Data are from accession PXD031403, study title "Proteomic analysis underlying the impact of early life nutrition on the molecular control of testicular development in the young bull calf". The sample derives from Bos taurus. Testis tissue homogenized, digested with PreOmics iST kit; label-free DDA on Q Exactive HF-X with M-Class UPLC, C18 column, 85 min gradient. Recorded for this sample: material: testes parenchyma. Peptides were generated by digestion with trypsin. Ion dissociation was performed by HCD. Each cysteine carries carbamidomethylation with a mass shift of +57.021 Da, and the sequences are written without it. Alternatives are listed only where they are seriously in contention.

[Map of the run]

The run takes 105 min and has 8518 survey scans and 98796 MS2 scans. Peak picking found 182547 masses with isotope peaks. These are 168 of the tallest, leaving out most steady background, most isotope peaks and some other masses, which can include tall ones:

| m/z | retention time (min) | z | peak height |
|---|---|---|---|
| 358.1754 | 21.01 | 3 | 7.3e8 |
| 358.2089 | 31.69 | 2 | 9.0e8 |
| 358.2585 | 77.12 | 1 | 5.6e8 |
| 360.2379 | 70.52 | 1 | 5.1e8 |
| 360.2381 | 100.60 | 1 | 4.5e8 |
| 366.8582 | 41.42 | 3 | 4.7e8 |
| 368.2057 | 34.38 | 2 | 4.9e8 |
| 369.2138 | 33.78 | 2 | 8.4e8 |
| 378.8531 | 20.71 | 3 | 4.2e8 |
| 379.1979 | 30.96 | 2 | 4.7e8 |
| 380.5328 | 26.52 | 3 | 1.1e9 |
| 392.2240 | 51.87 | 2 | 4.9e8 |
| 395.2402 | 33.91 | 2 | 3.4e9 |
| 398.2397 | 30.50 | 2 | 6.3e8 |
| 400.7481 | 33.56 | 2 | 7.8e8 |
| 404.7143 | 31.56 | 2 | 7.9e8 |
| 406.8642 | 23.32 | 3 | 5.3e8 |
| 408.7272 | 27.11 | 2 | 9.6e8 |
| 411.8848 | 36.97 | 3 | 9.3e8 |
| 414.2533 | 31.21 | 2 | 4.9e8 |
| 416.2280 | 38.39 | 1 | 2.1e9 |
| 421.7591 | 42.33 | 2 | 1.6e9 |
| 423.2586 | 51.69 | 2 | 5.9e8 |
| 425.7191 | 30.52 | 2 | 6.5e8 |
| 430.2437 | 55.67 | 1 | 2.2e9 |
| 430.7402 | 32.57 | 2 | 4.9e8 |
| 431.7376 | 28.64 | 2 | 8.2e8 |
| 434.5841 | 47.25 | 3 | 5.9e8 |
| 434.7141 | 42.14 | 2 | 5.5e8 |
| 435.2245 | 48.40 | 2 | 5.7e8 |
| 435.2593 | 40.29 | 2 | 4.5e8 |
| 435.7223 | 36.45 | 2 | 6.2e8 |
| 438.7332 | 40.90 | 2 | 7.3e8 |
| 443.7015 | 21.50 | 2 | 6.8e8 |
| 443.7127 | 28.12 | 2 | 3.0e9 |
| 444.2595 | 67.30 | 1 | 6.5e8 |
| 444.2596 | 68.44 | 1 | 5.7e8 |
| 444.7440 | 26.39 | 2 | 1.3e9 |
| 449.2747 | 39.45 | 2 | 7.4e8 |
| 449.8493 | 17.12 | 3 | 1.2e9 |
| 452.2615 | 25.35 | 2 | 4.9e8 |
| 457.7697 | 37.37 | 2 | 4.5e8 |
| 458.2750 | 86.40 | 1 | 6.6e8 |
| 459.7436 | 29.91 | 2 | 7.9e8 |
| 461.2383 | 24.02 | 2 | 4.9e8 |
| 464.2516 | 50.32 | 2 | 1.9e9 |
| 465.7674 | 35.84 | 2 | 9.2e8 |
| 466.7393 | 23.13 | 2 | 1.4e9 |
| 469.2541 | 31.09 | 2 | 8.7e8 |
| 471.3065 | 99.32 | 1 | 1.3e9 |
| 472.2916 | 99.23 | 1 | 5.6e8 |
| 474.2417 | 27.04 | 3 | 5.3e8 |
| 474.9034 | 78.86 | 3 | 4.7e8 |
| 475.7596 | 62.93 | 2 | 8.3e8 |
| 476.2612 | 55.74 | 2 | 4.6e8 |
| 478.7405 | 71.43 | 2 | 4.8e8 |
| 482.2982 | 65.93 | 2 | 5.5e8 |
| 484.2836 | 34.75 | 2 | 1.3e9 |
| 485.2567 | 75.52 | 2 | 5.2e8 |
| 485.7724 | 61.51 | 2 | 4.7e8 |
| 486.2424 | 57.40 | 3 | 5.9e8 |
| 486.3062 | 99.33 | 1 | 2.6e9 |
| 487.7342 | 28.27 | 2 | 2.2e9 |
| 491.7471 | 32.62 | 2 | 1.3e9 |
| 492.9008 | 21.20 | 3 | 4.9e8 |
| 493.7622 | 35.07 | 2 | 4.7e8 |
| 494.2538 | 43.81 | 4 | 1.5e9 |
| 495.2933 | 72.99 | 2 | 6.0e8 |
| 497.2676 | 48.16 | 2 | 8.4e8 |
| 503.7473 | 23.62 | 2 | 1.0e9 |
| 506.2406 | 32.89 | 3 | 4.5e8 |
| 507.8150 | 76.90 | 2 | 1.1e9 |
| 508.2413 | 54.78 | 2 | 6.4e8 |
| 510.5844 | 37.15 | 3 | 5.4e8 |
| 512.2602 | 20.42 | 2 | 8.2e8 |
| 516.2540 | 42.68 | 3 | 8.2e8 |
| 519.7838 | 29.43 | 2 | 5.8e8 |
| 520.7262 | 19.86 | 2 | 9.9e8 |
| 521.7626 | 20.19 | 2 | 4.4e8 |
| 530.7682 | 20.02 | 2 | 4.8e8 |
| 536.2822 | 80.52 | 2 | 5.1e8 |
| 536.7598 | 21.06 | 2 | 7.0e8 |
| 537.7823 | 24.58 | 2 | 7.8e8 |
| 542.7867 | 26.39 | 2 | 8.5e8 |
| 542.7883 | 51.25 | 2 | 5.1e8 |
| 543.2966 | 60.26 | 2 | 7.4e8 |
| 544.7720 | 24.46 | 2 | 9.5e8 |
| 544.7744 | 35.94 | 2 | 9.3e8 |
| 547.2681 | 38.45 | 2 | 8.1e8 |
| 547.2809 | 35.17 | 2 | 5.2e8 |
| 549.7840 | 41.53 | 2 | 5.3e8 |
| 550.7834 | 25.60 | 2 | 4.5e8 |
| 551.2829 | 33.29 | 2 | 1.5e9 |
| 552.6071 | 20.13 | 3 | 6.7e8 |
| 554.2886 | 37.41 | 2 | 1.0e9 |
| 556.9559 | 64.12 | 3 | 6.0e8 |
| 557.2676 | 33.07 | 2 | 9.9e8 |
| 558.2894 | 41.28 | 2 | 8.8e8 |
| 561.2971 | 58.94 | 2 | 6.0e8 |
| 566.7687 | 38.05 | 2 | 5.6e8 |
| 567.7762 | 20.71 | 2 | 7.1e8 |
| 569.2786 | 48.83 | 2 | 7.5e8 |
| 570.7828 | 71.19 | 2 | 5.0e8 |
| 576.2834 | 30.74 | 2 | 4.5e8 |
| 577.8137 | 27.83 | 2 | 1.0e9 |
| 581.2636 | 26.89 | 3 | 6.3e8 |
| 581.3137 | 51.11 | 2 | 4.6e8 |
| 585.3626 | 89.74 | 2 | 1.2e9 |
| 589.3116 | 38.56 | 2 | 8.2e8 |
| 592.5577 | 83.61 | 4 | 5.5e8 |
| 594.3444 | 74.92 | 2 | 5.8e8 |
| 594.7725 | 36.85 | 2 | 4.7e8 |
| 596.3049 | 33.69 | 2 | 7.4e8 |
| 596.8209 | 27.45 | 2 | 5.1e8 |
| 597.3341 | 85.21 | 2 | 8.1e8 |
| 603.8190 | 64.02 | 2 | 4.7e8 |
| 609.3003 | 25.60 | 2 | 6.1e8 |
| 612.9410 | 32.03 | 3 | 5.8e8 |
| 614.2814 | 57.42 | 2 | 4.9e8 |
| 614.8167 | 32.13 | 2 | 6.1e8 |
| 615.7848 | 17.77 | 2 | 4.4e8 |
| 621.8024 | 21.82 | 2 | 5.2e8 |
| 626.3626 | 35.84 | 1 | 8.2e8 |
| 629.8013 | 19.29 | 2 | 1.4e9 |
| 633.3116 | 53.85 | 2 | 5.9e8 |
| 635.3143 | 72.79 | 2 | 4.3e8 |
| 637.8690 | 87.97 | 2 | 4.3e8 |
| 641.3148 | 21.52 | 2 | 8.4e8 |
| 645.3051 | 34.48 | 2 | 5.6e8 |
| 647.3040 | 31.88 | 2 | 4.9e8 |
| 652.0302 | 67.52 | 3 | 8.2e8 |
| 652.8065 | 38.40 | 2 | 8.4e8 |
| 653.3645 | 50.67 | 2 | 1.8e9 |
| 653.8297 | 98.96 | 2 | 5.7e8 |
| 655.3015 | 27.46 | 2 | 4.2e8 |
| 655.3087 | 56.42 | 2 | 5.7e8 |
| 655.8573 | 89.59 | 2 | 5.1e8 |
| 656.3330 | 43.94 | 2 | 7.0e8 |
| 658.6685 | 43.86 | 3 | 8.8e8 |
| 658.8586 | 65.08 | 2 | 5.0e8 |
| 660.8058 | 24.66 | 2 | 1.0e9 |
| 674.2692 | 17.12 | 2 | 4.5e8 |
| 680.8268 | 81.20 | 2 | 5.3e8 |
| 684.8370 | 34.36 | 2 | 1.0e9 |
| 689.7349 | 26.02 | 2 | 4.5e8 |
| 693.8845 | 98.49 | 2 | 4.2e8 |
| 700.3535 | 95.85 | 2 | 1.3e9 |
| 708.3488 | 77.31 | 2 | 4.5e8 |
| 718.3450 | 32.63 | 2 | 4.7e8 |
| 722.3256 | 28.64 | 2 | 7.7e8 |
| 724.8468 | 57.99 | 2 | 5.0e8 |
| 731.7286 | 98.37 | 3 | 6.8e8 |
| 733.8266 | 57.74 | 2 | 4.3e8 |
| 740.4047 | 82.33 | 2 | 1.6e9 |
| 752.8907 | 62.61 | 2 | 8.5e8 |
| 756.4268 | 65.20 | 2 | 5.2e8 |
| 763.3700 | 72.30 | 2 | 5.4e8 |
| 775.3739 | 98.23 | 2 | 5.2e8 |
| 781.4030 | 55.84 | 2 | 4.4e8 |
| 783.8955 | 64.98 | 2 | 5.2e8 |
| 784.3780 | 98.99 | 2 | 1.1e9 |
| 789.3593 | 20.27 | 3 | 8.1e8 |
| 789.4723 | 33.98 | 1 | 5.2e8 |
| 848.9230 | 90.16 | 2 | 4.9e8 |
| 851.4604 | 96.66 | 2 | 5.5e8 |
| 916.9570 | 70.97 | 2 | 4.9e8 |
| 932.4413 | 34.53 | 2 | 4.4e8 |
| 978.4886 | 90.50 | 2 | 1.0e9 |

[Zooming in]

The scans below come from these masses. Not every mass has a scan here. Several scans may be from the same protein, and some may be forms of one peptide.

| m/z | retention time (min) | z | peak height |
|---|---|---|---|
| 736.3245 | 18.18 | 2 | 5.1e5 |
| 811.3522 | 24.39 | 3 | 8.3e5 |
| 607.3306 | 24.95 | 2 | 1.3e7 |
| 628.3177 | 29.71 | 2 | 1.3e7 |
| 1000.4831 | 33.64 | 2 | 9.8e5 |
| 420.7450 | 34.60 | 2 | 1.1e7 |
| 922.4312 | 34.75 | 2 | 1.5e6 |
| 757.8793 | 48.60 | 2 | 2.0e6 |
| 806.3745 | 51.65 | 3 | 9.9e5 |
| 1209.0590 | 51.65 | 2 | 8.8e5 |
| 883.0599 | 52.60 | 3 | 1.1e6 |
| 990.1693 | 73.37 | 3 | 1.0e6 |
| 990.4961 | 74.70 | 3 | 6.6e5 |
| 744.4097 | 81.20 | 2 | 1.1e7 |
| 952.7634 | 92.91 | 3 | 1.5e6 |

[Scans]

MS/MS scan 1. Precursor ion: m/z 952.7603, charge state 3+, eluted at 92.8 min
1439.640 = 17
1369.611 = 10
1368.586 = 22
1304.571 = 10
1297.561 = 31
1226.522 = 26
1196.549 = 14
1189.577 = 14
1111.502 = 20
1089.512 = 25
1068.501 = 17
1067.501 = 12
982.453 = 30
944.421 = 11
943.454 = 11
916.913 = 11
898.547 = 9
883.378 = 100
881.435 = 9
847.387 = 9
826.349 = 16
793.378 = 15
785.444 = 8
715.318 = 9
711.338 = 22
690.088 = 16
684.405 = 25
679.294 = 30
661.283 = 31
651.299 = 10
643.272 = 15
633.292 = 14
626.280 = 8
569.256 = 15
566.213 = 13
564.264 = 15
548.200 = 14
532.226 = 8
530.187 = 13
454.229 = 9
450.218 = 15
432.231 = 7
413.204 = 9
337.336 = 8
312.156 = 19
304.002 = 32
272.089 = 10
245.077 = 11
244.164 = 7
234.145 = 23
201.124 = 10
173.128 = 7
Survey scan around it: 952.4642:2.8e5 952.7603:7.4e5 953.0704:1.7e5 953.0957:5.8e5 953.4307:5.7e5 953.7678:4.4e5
Sequences that fit:
* EFSDSIPLENDGLAAADEVGDFNSESK | high
Protein: LRR binding FLII interacting protein 1 (LRRFIP1, A0A3Q1LNF7)
Ions assigned: 883.378 (y8); 1297.561 (y12); 661.283 (b6-H2O); 982.453 (y9); 679.294 (b6); 1226.522 (y11); 1089.512 (y21++); 234.145 (y2); 711.338 (y6); 1368.586 (y13); 1111.502 (y10); 1439.640 (y14); 826.349 (y7); 450.218 (y4); 569.256 (internal-PLEND); 564.264 (y5); 1189.577 (y23++); 548.200 (b5-H2O); 566.213 (b5); 245.077 (internal-DE); 201.124 (internal-SI); 1304.571 (b12); 651.299 (a6); 413.204 (internal-DSIP); 454.229 (internal-PLEN); 626.280 (internal-PLENDG); 173.128 (internal-SI-CO)

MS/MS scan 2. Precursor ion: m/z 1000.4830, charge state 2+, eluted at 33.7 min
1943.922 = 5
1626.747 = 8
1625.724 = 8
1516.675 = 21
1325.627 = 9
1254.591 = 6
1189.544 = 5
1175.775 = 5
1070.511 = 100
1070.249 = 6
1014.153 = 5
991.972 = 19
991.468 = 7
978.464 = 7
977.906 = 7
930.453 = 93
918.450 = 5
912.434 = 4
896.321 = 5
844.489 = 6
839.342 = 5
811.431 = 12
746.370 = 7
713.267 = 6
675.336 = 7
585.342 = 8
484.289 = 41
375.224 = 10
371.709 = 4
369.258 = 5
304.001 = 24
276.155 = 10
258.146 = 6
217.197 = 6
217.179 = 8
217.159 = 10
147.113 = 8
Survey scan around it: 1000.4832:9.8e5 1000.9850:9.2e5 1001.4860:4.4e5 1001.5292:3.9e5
Sequences that fit:
* RLVDTPEGSDPSAGQDVEK | high
Protein: LRR binding FLII interacting protein 1 (LRRFIP1, A0A3Q1LNF7)
Ions assigned: 1070.511 (b10); 930.453 (y9); 484.289 (b4); 1516.675 (y15); 991.972 (parent-NH3++); 811.431 (b7); 276.155 (y2); 375.224 (y3); 1325.627 (b13); 585.342 (b5); 147.113 (y1); 1625.724 (b16); 991.468 (parent-H2O++); 746.370 (y7); 675.336 (y6); 1254.591 (b12); 258.146 (y2-H2O); 1189.544 (y12); 369.258 (b3); 912.434 (y9-H2O)

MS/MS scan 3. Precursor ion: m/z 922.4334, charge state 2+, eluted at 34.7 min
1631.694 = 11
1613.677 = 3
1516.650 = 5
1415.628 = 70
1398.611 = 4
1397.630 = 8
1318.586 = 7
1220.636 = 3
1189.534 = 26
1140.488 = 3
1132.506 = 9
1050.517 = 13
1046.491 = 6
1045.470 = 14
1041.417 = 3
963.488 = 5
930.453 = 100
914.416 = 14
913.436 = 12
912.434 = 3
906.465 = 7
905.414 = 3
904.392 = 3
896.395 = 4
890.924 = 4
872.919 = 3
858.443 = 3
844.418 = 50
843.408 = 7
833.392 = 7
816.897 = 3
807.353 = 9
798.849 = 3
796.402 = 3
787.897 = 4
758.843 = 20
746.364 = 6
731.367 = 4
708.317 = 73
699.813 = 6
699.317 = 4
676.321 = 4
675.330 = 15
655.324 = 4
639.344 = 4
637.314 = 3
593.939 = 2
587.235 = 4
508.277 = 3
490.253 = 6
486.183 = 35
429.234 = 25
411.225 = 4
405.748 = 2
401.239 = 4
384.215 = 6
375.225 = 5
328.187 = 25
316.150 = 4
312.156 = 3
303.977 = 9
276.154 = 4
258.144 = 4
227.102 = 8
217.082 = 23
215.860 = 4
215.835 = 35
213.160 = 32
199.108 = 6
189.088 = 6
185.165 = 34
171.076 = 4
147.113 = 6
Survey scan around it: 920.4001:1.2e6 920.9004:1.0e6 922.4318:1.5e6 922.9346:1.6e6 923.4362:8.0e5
Compared with scan 2, this peptide measures about 156.10 Da lighter. Shared peaks include that scan's y1, y2, y3, y6, y7, y9, y12 and y15. Moved by the same mass: that scan's b3 to 213.160 (b2 here), b4 to 328.187 (b3 here), b5 to 429.234 (b4 here), b7 to 655.324 (b6 here), b10 to 914.416 (b9 here).
Sequences that fit:
* LVDTPEGSDPSAGQDVEK | high
Protein: LRR binding FLII interacting protein 1 (LRRFIP1, A0A3Q1LNF7)
Ions assigned: 930.453 (y9); 708.317 (y14++); 1415.628 (y14); 486.183 (internal-PEGSD); 185.165 (a2); 213.160 (b2); 1189.534 (y12); 328.187 (b3); 429.234 (b4); 217.082 (internal-DT); 758.843 (y15++); 675.330 (y6); 914.416 (b9); 1045.470 (y10); 913.436 (parent-H2O++); 1631.694 (y16); 1132.506 (y11); 807.353 (y16-H2O++); 227.102 (internal-PE); 1397.630 (y14-H2O); 833.392 (y8); 1318.586 (y13); 147.113 (y1); 199.108 (internal-TP); 490.253 (y4); 189.088 (internal-DT-CO); 746.364 (y7); 699.813 (y14-NH3++); 375.225 (y3); 1516.650 (y15); 401.239 (a4); 316.150 (internal-VDT); 896.395 (b9-H2O); 1398.611 (y14-NH3); 258.144 (y2-H2O); 276.154 (y2); 699.317 (y14-H2O++); 655.324 (b6); 411.225 (b4-H2O); 912.434 (y9-H2O); 1613.677 (y16-H2O); 508.277 (b5-H2O); 637.314 (b6-H2O)

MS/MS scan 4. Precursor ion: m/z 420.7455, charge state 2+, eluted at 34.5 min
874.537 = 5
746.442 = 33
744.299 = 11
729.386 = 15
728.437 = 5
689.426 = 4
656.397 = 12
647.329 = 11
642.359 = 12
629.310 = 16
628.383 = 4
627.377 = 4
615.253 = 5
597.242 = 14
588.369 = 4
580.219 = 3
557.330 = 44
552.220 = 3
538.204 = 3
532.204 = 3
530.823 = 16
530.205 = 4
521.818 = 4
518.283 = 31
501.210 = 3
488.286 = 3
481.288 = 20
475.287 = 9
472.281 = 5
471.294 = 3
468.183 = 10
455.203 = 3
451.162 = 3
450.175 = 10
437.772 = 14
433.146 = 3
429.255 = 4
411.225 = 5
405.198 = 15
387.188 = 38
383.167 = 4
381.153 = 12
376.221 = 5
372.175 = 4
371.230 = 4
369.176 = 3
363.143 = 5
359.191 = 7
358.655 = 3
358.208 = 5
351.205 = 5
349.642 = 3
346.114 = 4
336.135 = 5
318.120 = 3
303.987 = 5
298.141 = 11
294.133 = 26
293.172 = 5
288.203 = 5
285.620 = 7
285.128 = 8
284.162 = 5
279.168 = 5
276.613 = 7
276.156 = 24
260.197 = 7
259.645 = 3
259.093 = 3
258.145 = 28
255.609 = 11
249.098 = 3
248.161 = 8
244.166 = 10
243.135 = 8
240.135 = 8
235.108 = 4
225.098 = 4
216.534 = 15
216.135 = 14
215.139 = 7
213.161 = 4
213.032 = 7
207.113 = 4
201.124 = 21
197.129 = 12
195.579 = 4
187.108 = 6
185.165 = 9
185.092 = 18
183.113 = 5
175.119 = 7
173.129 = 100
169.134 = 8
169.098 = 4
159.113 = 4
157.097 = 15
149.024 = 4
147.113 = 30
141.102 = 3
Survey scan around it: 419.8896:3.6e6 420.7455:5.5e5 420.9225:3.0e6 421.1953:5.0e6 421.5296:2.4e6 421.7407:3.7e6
Sequences that fit:
* SPVPAELK | fairly high
Protein: LRR binding FLII interacting protein 1 (LRRFIP1, A0A3Q1LNF7)
Ions assigned: 557.330 (y5); 147.113 (y1); 185.092 (b2); 157.097 (a2); 656.397 (y6); 260.197 (y2); 284.162 (b3); 279.168 (y5++); 371.230 (y3-H2O)
Likely interfering peptide: DQHSFELEEK, charge 3, m/z 421.20; its peaks: 276.156 (y2); 381.153 (b3); 405.198 (y3); 468.183 (b4); 518.283 (y4); 615.253 (b5); 647.329 (y5); 744.299 (b6)

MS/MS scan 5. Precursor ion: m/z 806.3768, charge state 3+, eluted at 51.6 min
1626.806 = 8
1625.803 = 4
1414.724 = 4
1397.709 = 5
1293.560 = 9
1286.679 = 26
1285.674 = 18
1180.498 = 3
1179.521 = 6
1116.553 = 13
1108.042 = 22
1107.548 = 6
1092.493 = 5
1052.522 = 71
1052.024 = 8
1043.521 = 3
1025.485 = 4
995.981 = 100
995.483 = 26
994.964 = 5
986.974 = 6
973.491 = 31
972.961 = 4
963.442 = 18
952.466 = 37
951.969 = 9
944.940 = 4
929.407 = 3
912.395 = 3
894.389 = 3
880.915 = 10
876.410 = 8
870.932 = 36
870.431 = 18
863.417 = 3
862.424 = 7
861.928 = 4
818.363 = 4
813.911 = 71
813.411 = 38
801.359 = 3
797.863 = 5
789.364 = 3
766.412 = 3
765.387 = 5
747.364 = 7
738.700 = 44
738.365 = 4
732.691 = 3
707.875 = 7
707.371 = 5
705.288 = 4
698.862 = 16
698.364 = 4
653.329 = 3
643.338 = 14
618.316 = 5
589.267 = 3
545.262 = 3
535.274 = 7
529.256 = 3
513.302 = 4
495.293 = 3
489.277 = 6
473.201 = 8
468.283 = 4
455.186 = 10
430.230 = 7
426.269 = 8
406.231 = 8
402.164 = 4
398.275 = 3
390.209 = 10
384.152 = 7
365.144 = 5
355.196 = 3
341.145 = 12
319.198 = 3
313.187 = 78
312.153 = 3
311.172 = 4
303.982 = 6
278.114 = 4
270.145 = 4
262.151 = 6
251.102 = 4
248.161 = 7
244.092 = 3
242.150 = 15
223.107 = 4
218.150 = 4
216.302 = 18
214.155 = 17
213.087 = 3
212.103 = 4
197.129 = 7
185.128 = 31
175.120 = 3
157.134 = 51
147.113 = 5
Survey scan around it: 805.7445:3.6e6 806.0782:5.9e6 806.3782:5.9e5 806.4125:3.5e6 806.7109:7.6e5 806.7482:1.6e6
Sequences that fit:
* ASADGAPSPGTLVNSESEEEVQSR | fairly high
Protein: LRR binding FLII interacting protein 1 (LRRFIP1, A0A3Q1LNF7)
Ions assigned: 963.442 (y8); 455.186 (b6-H2O); 880.915 (y16++); 390.209 (y3); 1293.560 (y11); 876.410 (y7); 473.201 (b6); 384.152 (b5-H2O); 747.364 (y6); 1179.521 (y10); 262.151 (y2); 489.277 (y4); 1092.493 (y9); 618.316 (y5); 1025.485 (b12); 972.961 (y18++); 212.103 (b3-H2O); 402.164 (b5); 175.120 (y1); 912.395 (b11); 894.389 (b11-H2O)

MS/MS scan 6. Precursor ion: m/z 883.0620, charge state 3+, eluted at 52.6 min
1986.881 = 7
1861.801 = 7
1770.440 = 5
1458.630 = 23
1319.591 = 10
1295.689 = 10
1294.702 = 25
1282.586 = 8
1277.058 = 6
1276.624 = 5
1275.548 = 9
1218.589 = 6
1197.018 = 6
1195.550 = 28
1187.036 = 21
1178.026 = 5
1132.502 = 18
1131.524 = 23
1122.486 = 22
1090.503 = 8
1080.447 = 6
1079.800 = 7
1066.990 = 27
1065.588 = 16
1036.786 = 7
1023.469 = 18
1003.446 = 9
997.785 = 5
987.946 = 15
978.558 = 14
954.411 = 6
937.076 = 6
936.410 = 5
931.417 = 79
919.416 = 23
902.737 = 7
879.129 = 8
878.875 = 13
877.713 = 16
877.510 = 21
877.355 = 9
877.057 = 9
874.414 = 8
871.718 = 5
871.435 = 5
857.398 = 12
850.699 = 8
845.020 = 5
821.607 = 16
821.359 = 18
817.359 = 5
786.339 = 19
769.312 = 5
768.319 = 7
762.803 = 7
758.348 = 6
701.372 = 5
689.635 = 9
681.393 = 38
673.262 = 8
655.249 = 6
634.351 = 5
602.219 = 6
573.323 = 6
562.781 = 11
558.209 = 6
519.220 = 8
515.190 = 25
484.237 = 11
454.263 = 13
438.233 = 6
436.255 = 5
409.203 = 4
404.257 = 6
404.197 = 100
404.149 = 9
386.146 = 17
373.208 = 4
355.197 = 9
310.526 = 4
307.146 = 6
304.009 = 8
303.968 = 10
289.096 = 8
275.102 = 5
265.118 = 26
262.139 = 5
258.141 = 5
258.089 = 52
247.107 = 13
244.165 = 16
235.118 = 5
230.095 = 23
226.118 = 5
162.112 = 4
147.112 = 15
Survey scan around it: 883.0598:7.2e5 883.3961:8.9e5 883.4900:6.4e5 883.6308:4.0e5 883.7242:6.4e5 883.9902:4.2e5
Sequences that fit:
* PCQESALPQISEAERESSEDPCK | high
Protein: LRR binding FLII interacting protein 1 (LRRFIP1, A0A3Q1LNF7)
Ions assigned: 404.197 (y3); 931.417 (y16++); 258.089 (b2); 1195.550 (y21++); 1066.990 (y19++); 515.190 (b4); 230.095 (a2); 1131.524 (y20++); 1122.486 (b20++); 1187.036 (y21-NH3++); 786.339 (b7); 1023.469 (y18++); 386.146 (b3); 987.946 (y17++); 147.112 (y1); 1275.548 (y22++); 877.057 (parent-H2O+++); 673.262 (b6); 519.220 (y4); 850.699 (y22+++); 289.096 (internal-CQ); 1861.801 (y16); 602.219 (b5); 655.249 (b6-H2O); 758.348 (a7); 307.146 (y2); 769.312 (b7-NH3); 226.118 (internal-PQ)

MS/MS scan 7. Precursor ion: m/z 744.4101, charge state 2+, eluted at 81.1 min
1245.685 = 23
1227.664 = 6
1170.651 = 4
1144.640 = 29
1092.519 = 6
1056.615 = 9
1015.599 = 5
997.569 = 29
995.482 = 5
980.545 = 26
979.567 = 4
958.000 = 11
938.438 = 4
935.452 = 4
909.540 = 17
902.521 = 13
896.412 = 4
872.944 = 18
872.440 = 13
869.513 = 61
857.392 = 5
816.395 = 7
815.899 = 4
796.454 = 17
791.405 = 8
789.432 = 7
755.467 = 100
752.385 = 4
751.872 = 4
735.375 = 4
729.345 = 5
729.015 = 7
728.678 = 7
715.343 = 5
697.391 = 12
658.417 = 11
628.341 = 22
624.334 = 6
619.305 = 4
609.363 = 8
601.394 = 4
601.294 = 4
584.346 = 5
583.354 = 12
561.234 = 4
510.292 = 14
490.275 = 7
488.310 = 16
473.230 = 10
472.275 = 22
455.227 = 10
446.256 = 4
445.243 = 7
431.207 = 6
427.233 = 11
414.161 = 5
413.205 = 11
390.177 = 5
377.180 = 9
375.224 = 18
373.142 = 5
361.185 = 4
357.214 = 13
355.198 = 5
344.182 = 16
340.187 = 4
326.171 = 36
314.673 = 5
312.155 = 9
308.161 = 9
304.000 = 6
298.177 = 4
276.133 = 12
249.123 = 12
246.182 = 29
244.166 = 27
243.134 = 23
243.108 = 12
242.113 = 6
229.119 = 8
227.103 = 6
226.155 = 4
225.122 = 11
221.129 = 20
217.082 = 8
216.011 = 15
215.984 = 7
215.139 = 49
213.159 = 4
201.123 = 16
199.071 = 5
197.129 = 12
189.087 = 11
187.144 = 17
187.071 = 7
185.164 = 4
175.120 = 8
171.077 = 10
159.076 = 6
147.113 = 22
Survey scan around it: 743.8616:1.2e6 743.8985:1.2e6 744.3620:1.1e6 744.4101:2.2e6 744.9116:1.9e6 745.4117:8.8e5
Sequences that fit:
* ELTFQNPGLIEVK | high
Protein: LRR binding FLII interacting protein 1 (LRRFIP1, A0A3Q1LNF7)
Ions assigned: 755.467 (y7); 869.513 (y8); 215.139 (a2); 326.171 (b3-H2O); 246.182 (y2); 1144.640 (y10); 997.569 (y9); 980.545 (y9-NH3); 243.134 (b2); 1245.685 (y11); 147.113 (y1); 221.129 (internal-TF-CO); 375.224 (y3); 488.310 (y4); 344.182 (b3); 201.123 (internal-EV-CO); 510.292 (internal-PGLIE); 357.214 (y3-H2O); 249.123 (internal-TF); 276.133 (internal-FQ); 243.108 (internal-QN); 225.122 (b2-H2O); 658.417 (y6); 377.180 (internal-TFQ); 229.119 (internal-EV); 609.363 (internal-PGLIEV); 1227.664 (y11-H2O); 715.343 (b6-H2O); 390.177 (internal-FQN); 601.294 (b5-H2O); 979.567 (y9-H2O); 601.394 (y5); 619.305 (b5)

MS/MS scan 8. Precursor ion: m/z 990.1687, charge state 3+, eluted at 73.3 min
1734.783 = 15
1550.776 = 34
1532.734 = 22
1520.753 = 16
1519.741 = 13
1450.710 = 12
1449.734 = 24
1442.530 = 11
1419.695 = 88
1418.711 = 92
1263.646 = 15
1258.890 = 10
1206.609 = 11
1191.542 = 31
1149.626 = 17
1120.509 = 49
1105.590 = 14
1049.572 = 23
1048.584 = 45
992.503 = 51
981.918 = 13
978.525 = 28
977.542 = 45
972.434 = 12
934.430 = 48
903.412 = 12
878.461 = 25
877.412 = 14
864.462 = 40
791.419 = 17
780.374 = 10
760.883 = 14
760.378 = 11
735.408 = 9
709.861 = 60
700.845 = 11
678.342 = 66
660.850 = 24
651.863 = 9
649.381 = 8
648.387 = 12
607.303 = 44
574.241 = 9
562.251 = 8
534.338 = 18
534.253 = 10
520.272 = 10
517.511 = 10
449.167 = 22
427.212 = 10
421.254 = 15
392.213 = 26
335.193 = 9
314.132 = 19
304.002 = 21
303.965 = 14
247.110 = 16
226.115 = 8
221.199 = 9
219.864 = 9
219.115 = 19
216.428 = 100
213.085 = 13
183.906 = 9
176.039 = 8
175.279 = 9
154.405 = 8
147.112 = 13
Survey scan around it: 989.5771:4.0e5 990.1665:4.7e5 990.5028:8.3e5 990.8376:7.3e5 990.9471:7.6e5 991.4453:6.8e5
Sequences that fit:
* HGIILNSEIATNGETPDTLNSIASQGSTK | high
Protein: LRR binding FLII interacting protein 1 (LRRFIP1, A0A3Q1LNF7)
Ions assigned: 1418.711 (y14); 678.342 (y7); 709.861 (y14++); 992.503 (y10); 977.542 (b9); 1048.584 (b10); 607.303 (y6); 864.462 (b8); 1550.776 (b15); 392.213 (y4); 878.461 (y9); 660.850 (b13++); 1449.734 (b14); 314.132 (internal-TPD); 534.338 (b5); 1149.626 (b11); 791.419 (y8); 1520.753 (y15 isotope); 1263.646 (b12); 421.254 (b4); 1105.590 (y11); 760.883 (y15++ isotope); 147.112 (y1); 1519.741 (y15); 213.085 (internal-PD); 648.387 (b6); 760.378 (y15++); 700.845 (y14-H2O++); 1206.609 (y12); 520.272 (y5); 735.408 (b7); 335.193 (y3)
Likely interfering peptide: M[Oxidation]VSDINNAWGCLEQAEK, charge 2, m/z 990.95; its peaks: 247.110 (b2); 449.167 (b4); 562.251 (b5); 877.412 (y7); 934.430 (y8); 1120.509 (y9); 1191.542 (y10); 1734.783 (y15)

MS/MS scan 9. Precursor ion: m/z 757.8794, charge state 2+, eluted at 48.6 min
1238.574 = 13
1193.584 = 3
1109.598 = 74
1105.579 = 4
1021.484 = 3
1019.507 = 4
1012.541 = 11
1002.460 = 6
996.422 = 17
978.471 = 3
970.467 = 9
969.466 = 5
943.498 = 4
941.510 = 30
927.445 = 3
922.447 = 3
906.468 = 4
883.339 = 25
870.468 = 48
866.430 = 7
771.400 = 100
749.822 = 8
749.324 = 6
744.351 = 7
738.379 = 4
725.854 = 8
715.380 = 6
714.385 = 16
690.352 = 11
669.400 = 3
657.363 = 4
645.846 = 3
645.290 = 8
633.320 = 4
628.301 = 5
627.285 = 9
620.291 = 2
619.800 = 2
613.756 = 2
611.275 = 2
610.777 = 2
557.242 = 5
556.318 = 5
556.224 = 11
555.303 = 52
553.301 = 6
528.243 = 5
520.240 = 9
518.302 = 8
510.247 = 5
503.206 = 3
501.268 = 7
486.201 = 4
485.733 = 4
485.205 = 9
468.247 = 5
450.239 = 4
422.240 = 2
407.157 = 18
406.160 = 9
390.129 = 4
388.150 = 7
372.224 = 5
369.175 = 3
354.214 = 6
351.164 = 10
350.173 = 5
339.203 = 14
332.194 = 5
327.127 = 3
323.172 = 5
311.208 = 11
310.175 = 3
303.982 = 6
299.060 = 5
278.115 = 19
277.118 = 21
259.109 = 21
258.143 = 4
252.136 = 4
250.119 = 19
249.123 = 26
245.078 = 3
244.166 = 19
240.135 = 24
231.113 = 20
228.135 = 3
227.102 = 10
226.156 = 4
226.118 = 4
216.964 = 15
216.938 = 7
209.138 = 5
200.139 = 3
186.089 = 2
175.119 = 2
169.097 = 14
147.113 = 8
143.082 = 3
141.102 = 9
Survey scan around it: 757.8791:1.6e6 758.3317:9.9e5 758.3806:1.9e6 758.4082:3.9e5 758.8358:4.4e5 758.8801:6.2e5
Sequences that fit:
* EFEPAAVGGGVEQPK | high
Protein: Sec1 family domain containing 2 (SCFD2, A0JN38)
Ions assigned: 771.400 (y8); 1109.598 (y12); 555.303 (y12++); 870.468 (y9); 941.510 (y10); 249.123 (a2); 240.135 (internal-PAA); 277.118 (b2); 259.109 (b2-H2O); 244.166 (y2); 714.385 (y7); 169.097 (internal-PA); 339.203 (internal-PAAV); 1012.541 (y11); 227.102 (internal-EP); 485.205 (b4-H2O); 627.285 (b6-H2O); 406.160 (b3); 141.102 (internal-PA-CO); 147.113 (y1); 645.290 (b6); 388.150 (b3-H2O); 501.268 (y4); 744.351 (b7); 354.214 (y3-H2O); 372.224 (y3); 226.118 (internal-QP); 657.363 (y6); 226.156 (y2-H2O); 369.175 (internal-EPAA); 503.206 (b4); 228.135 (internal-AVG); 143.082 (internal-AA)

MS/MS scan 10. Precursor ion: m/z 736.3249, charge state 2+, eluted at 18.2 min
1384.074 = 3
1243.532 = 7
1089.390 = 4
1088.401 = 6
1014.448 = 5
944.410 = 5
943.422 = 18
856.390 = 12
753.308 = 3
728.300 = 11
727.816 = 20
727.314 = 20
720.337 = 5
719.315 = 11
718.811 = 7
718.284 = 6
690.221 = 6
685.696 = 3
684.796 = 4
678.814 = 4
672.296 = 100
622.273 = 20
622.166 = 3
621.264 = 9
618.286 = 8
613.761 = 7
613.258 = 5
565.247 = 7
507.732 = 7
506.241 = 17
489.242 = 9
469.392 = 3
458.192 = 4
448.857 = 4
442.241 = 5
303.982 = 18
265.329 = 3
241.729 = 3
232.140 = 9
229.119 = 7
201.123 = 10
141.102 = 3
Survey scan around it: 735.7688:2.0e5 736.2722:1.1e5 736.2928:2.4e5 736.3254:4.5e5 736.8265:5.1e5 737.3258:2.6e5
Sequences that fit:
* DINDASHTEGAEGR | high
Protein: LRR binding FLII interacting protein 1 (LRRFIP1, A0A3Q1LNF7)
Ions assigned: 727.816 (parent-NH3++); 622.273 (y12++); 727.314 (parent-H2O++); 943.422 (y9); 856.390 (y8); 201.123 (a2); 232.140 (y2); 489.242 (y5); 618.286 (y6); 1243.532 (y12); 507.732 (y10++); 613.761 (y12-NH3++); 229.119 (b2); 565.247 (y11++); 613.258 (y12-H2O++); 1014.448 (y10); 678.814 (y13++); 458.192 (b4); 753.308 (b7)

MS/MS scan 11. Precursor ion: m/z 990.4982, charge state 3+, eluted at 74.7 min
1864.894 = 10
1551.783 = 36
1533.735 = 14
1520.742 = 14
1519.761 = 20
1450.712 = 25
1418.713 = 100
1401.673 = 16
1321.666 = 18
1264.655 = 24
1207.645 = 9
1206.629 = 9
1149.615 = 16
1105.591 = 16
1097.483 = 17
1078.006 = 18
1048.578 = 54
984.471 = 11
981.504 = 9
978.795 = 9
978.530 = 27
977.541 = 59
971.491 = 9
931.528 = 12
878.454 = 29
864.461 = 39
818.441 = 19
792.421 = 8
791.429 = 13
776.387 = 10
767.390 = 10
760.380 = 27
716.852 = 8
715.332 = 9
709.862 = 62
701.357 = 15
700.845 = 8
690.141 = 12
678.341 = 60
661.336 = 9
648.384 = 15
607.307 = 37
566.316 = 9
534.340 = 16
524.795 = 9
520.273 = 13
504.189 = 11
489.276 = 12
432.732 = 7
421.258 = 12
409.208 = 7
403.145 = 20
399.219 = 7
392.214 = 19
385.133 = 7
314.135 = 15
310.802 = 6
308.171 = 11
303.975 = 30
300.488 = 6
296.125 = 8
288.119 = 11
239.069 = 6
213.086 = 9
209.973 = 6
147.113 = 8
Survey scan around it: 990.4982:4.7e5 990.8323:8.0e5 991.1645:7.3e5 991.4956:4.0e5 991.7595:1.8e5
Relative to scan 8, this peptide measures about 0.99 Da heavier. The peaks in common include that scan's y8, y9, y11, y12, y14, y14++, y15 and y15++. Moved by the same mass, divided by the ion's charge: that scan's b12 to 1264.655, b13++ to 661.336, b14 to 1450.712, b15 to 1551.783.
Sequences that fit:
* HGIILNSEIATN[Deamidated]GETPDTLNSIASQGSTK | high
Protein: LRR binding FLII interacting protein 1 (LRRFIP1, A0A3Q1LNF7)
Ions assigned: 1418.713 (y14); 709.862 (y14++); 678.341 (y7); 977.541 (b9); 1048.578 (b10); 864.461 (b8); 607.307 (y6); 1551.783 (b15); 878.454 (y9); 760.380 (y15++); 1450.712 (b14); 1264.655 (b12); 1519.761 (y15); 403.145 (internal-TN[Deamidated]GE); 392.214 (y4); 1321.666 (b13); 1149.615 (b11); 534.340 (b5); 1401.673 (y14-NH3); 1105.591 (y11); 701.357 (y14-NH3++); 314.135 (internal-TPD); 648.384 (b6); 1533.735 (b15-H2O); 791.429 (y8); 520.273 (y5); 489.276 (b9++); 421.258 (b4); 308.171 (b3); 288.119 (internal-ATN[Deamidated]); 776.387 (b15++); 1864.894 (b18); 767.390 (b15-H2O++); 661.336 (b13++); 524.795 (b10++); 566.316 (b11-H2O++); 213.086 (internal-PD); 1206.629 (y12); 296.125 (internal-TPD-H2O); 147.113 (y1); 716.852 (b14-H2O++); 700.845 (y14-H2O++); 432.732 (b8++)

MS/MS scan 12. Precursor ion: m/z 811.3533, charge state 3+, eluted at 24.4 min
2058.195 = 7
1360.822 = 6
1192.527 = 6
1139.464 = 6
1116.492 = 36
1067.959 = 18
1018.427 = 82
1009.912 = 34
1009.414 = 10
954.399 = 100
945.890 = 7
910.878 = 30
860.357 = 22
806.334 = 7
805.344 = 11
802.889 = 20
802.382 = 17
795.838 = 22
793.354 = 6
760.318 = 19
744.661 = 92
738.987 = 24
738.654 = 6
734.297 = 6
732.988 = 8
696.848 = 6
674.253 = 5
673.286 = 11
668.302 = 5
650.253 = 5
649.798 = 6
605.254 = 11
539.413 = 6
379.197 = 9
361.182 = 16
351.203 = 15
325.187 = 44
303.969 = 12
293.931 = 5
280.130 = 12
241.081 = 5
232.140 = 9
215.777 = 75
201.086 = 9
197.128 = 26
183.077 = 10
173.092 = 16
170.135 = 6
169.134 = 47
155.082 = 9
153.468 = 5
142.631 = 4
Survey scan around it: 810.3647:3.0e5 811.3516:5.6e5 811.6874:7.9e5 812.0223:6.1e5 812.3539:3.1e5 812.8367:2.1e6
Sequences that fit:
* EAPVQSTEAGRENEEAEEDEGR | high
Protein: LRR binding FLII interacting protein 1 (LRRFIP1, A0A3Q1LNF7)
Ions assigned: 954.399 (y17++); 744.661 (y20+++); 1018.427 (y18++); 169.134 (internal-PV-CO); 325.187 (internal-PVQ); 1116.492 (y20++); 1009.912 (y18-NH3++); 910.878 (y16++); 197.128 (internal-PV); 860.357 (y15++); 795.838 (y14++); 760.318 (y13++); 1067.959 (y19++); 361.182 (y3); 173.092 (a2); 280.130 (b3-H2O); 605.254 (y5); 183.077 (b2-H2O); 1009.414 (y18-H2O++); 379.197 (b4-H2O); 201.086 (b2); 232.140 (y2); 945.890 (y17-NH3++); 734.297 (y6); 170.135 (internal-PV-CO isotope)

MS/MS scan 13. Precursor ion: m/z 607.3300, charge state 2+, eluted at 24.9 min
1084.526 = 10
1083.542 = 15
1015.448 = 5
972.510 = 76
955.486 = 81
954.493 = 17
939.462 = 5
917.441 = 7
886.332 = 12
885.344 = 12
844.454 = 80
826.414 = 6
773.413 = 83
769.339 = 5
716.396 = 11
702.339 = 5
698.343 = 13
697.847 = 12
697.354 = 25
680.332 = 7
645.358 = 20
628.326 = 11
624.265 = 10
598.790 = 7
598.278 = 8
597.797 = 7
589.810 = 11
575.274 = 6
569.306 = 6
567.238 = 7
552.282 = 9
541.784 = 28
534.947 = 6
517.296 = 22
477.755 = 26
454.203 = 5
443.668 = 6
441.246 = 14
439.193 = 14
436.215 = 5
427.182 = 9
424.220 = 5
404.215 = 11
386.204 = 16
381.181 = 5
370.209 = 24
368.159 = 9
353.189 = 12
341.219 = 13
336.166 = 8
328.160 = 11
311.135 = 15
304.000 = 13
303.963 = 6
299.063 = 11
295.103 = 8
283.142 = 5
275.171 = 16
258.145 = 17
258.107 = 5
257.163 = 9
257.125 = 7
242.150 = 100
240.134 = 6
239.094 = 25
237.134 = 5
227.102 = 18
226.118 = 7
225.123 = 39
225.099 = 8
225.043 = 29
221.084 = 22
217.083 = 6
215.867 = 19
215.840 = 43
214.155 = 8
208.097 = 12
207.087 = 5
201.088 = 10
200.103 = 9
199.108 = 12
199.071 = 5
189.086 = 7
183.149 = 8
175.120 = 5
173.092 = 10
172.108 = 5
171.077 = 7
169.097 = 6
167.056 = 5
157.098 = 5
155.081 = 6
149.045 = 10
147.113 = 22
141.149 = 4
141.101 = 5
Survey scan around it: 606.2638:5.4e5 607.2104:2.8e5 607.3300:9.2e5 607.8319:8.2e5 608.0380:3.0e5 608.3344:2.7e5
Sequences that fit:
* LQQAGAQLEQK | high
Protein: UPF0449 protein C19orf25 homolog (Q1LZF3)
Ions assigned: 242.150 (b2); 773.413 (y7); 955.486 (y9-NH3); 844.454 (y8); 972.510 (y9); 225.123 (b2-NH3); 541.784 (y10-H2O++); 477.755 (y9-H2O++); 370.209 (b3); 517.296 (y4); 147.113 (y1); 645.358 (y5); 954.493 (y9-H2O); 258.145 (y2-NH3); 275.171 (y2); 386.204 (y3-H2O); 1083.542 (y10-NH3); 441.246 (b4); 628.326 (y5-NH3); 328.160 (internal-QQA); 404.215 (y3); 716.396 (y6); 552.282 (b6-NH3); 257.163 (y2-H2O); 200.103 (internal-QA); 214.155 (a2); 680.332 (b7-NH3); 257.125 (internal-QQ); 569.306 (b6); 172.108 (internal-QA-CO); 258.107 (internal-EQ); 424.220 (b4-NH3)

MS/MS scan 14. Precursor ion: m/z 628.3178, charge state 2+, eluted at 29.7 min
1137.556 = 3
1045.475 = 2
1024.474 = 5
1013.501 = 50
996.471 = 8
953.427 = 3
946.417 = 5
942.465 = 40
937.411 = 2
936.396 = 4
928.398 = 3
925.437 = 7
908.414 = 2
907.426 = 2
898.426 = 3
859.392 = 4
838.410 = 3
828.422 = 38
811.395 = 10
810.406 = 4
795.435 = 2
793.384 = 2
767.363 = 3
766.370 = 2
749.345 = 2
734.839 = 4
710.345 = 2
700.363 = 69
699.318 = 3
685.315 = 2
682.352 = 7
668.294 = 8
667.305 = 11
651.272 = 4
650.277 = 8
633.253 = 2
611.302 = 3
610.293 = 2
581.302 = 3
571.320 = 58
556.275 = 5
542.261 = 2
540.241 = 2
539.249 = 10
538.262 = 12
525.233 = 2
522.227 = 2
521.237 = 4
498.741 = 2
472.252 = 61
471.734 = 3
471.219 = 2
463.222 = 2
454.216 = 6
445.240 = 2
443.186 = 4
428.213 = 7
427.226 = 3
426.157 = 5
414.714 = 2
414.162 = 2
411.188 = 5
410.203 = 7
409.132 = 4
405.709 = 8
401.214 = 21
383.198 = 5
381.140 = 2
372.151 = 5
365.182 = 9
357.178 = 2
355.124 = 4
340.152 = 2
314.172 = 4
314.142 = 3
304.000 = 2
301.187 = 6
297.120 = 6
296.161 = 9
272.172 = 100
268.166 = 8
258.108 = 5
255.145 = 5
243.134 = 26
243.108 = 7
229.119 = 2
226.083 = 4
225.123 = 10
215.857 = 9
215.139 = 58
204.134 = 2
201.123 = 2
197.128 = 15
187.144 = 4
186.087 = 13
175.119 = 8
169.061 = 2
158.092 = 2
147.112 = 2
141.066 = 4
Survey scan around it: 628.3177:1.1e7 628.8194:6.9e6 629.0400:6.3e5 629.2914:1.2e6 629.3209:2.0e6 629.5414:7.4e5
Sequences that fit:
* ELANQEVAEPR | high
Protein: LRR binding FLII interacting protein 1 (LRRFIP1, A0A3Q1LNF7)
Ions assigned: 272.172 (y2); 700.363 (y6); 472.252 (y4); 571.320 (y5); 215.139 (a2); 1013.501 (y9); 942.465 (y8); 828.422 (y7); 243.134 (b2); 401.214 (y3); 186.087 (internal-AN); 538.262 (b5-H2O); 667.305 (b6-H2O); 811.395 (y7-NH3); 225.123 (b2-H2O); 539.249 (b5-NH3); 296.161 (b3-H2O); 175.119 (y1); 405.709 (y7-H2O++); 996.471 (y9-NH3); 668.294 (b6-NH3); 410.203 (b4-H2O); 243.108 (internal-NQ); 925.437 (y8-NH3); 428.213 (b4); 682.352 (y6-H2O); 258.108 (internal-QE); 372.151 (internal-NQE); 411.188 (b4-NH3); 255.145 (y2-NH3); 556.275 (b5); 443.186 (internal-ANQE); 314.172 (b3); 810.406 (y7-H2O); 471.734 (y8++); 767.363 (b7-NH3); 463.222 (y8-NH3++); 229.119 (internal-EV); 158.092 (y1-NH3); 498.741 (y9-NH3++); 414.714 (y7++); 201.123 (internal-EV-CO); 685.315 (b6); 357.178 (internal-QEV); 471.219 (internal-NQEV); 766.370 (b7-H2O)

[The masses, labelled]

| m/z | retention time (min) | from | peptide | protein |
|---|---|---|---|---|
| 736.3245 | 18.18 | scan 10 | DINDASHTEGAEGR | LRRFIP1 |
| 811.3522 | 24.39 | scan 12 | EAPVQSTEAGRENEEAEEDEGR | LRRFIP1 |
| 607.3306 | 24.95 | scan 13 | LQQAGAQLEQK | UPF0449 protein C19orf25 homolog (Q1LZF3) |
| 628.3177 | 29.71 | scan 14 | ELANQEVAEPR | LRRFIP1 |
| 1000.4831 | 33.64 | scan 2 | RLVDTPEGSDPSAGQDVEK | LRRFIP1 |
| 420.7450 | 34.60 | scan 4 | SPVPAELK | LRRFIP1 |
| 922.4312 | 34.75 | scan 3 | LVDTPEGSDPSAGQDVEK | LRRFIP1 |
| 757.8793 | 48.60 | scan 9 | EFEPAAVGGGVEQPK | SCFD2 |
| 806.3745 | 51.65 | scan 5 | ASADGAPSPGTLVNSESEEEVQSR | LRRFIP1 |
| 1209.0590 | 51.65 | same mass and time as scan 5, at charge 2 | ASADGAPSPGTLVNSESEEEVQSR | LRRFIP1 |
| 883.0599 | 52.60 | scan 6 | PCQESALPQISEAERESSEDPCK | LRRFIP1 |
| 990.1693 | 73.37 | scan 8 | HGIILNSEIATNGETPDTLNSIASQGSTK | LRRFIP1 |
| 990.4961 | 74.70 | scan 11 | HGIILNSEIATN[Deamidated]GETPDTLNSIASQGSTK | LRRFIP1 |
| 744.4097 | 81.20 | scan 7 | ELTFQNPGLIEVK | LRRFIP1 |
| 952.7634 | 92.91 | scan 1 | EFSDSIPLENDGLAAADEVGDFNSESK | LRRFIP1 |

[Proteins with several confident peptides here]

- Scans 1, 2, 3, 4, 5, 6, 7, 8, 10, 11, 12 and 14: 11 peptides of LRR binding FLII interacting protein 1 (LRRFIP1, A0A3Q1LNF7). These scans cover residues 430-458, 530-553, 626-648, 690-741, 817-824, 829-841, 964-977 and 989-1015 of its 1034 residues.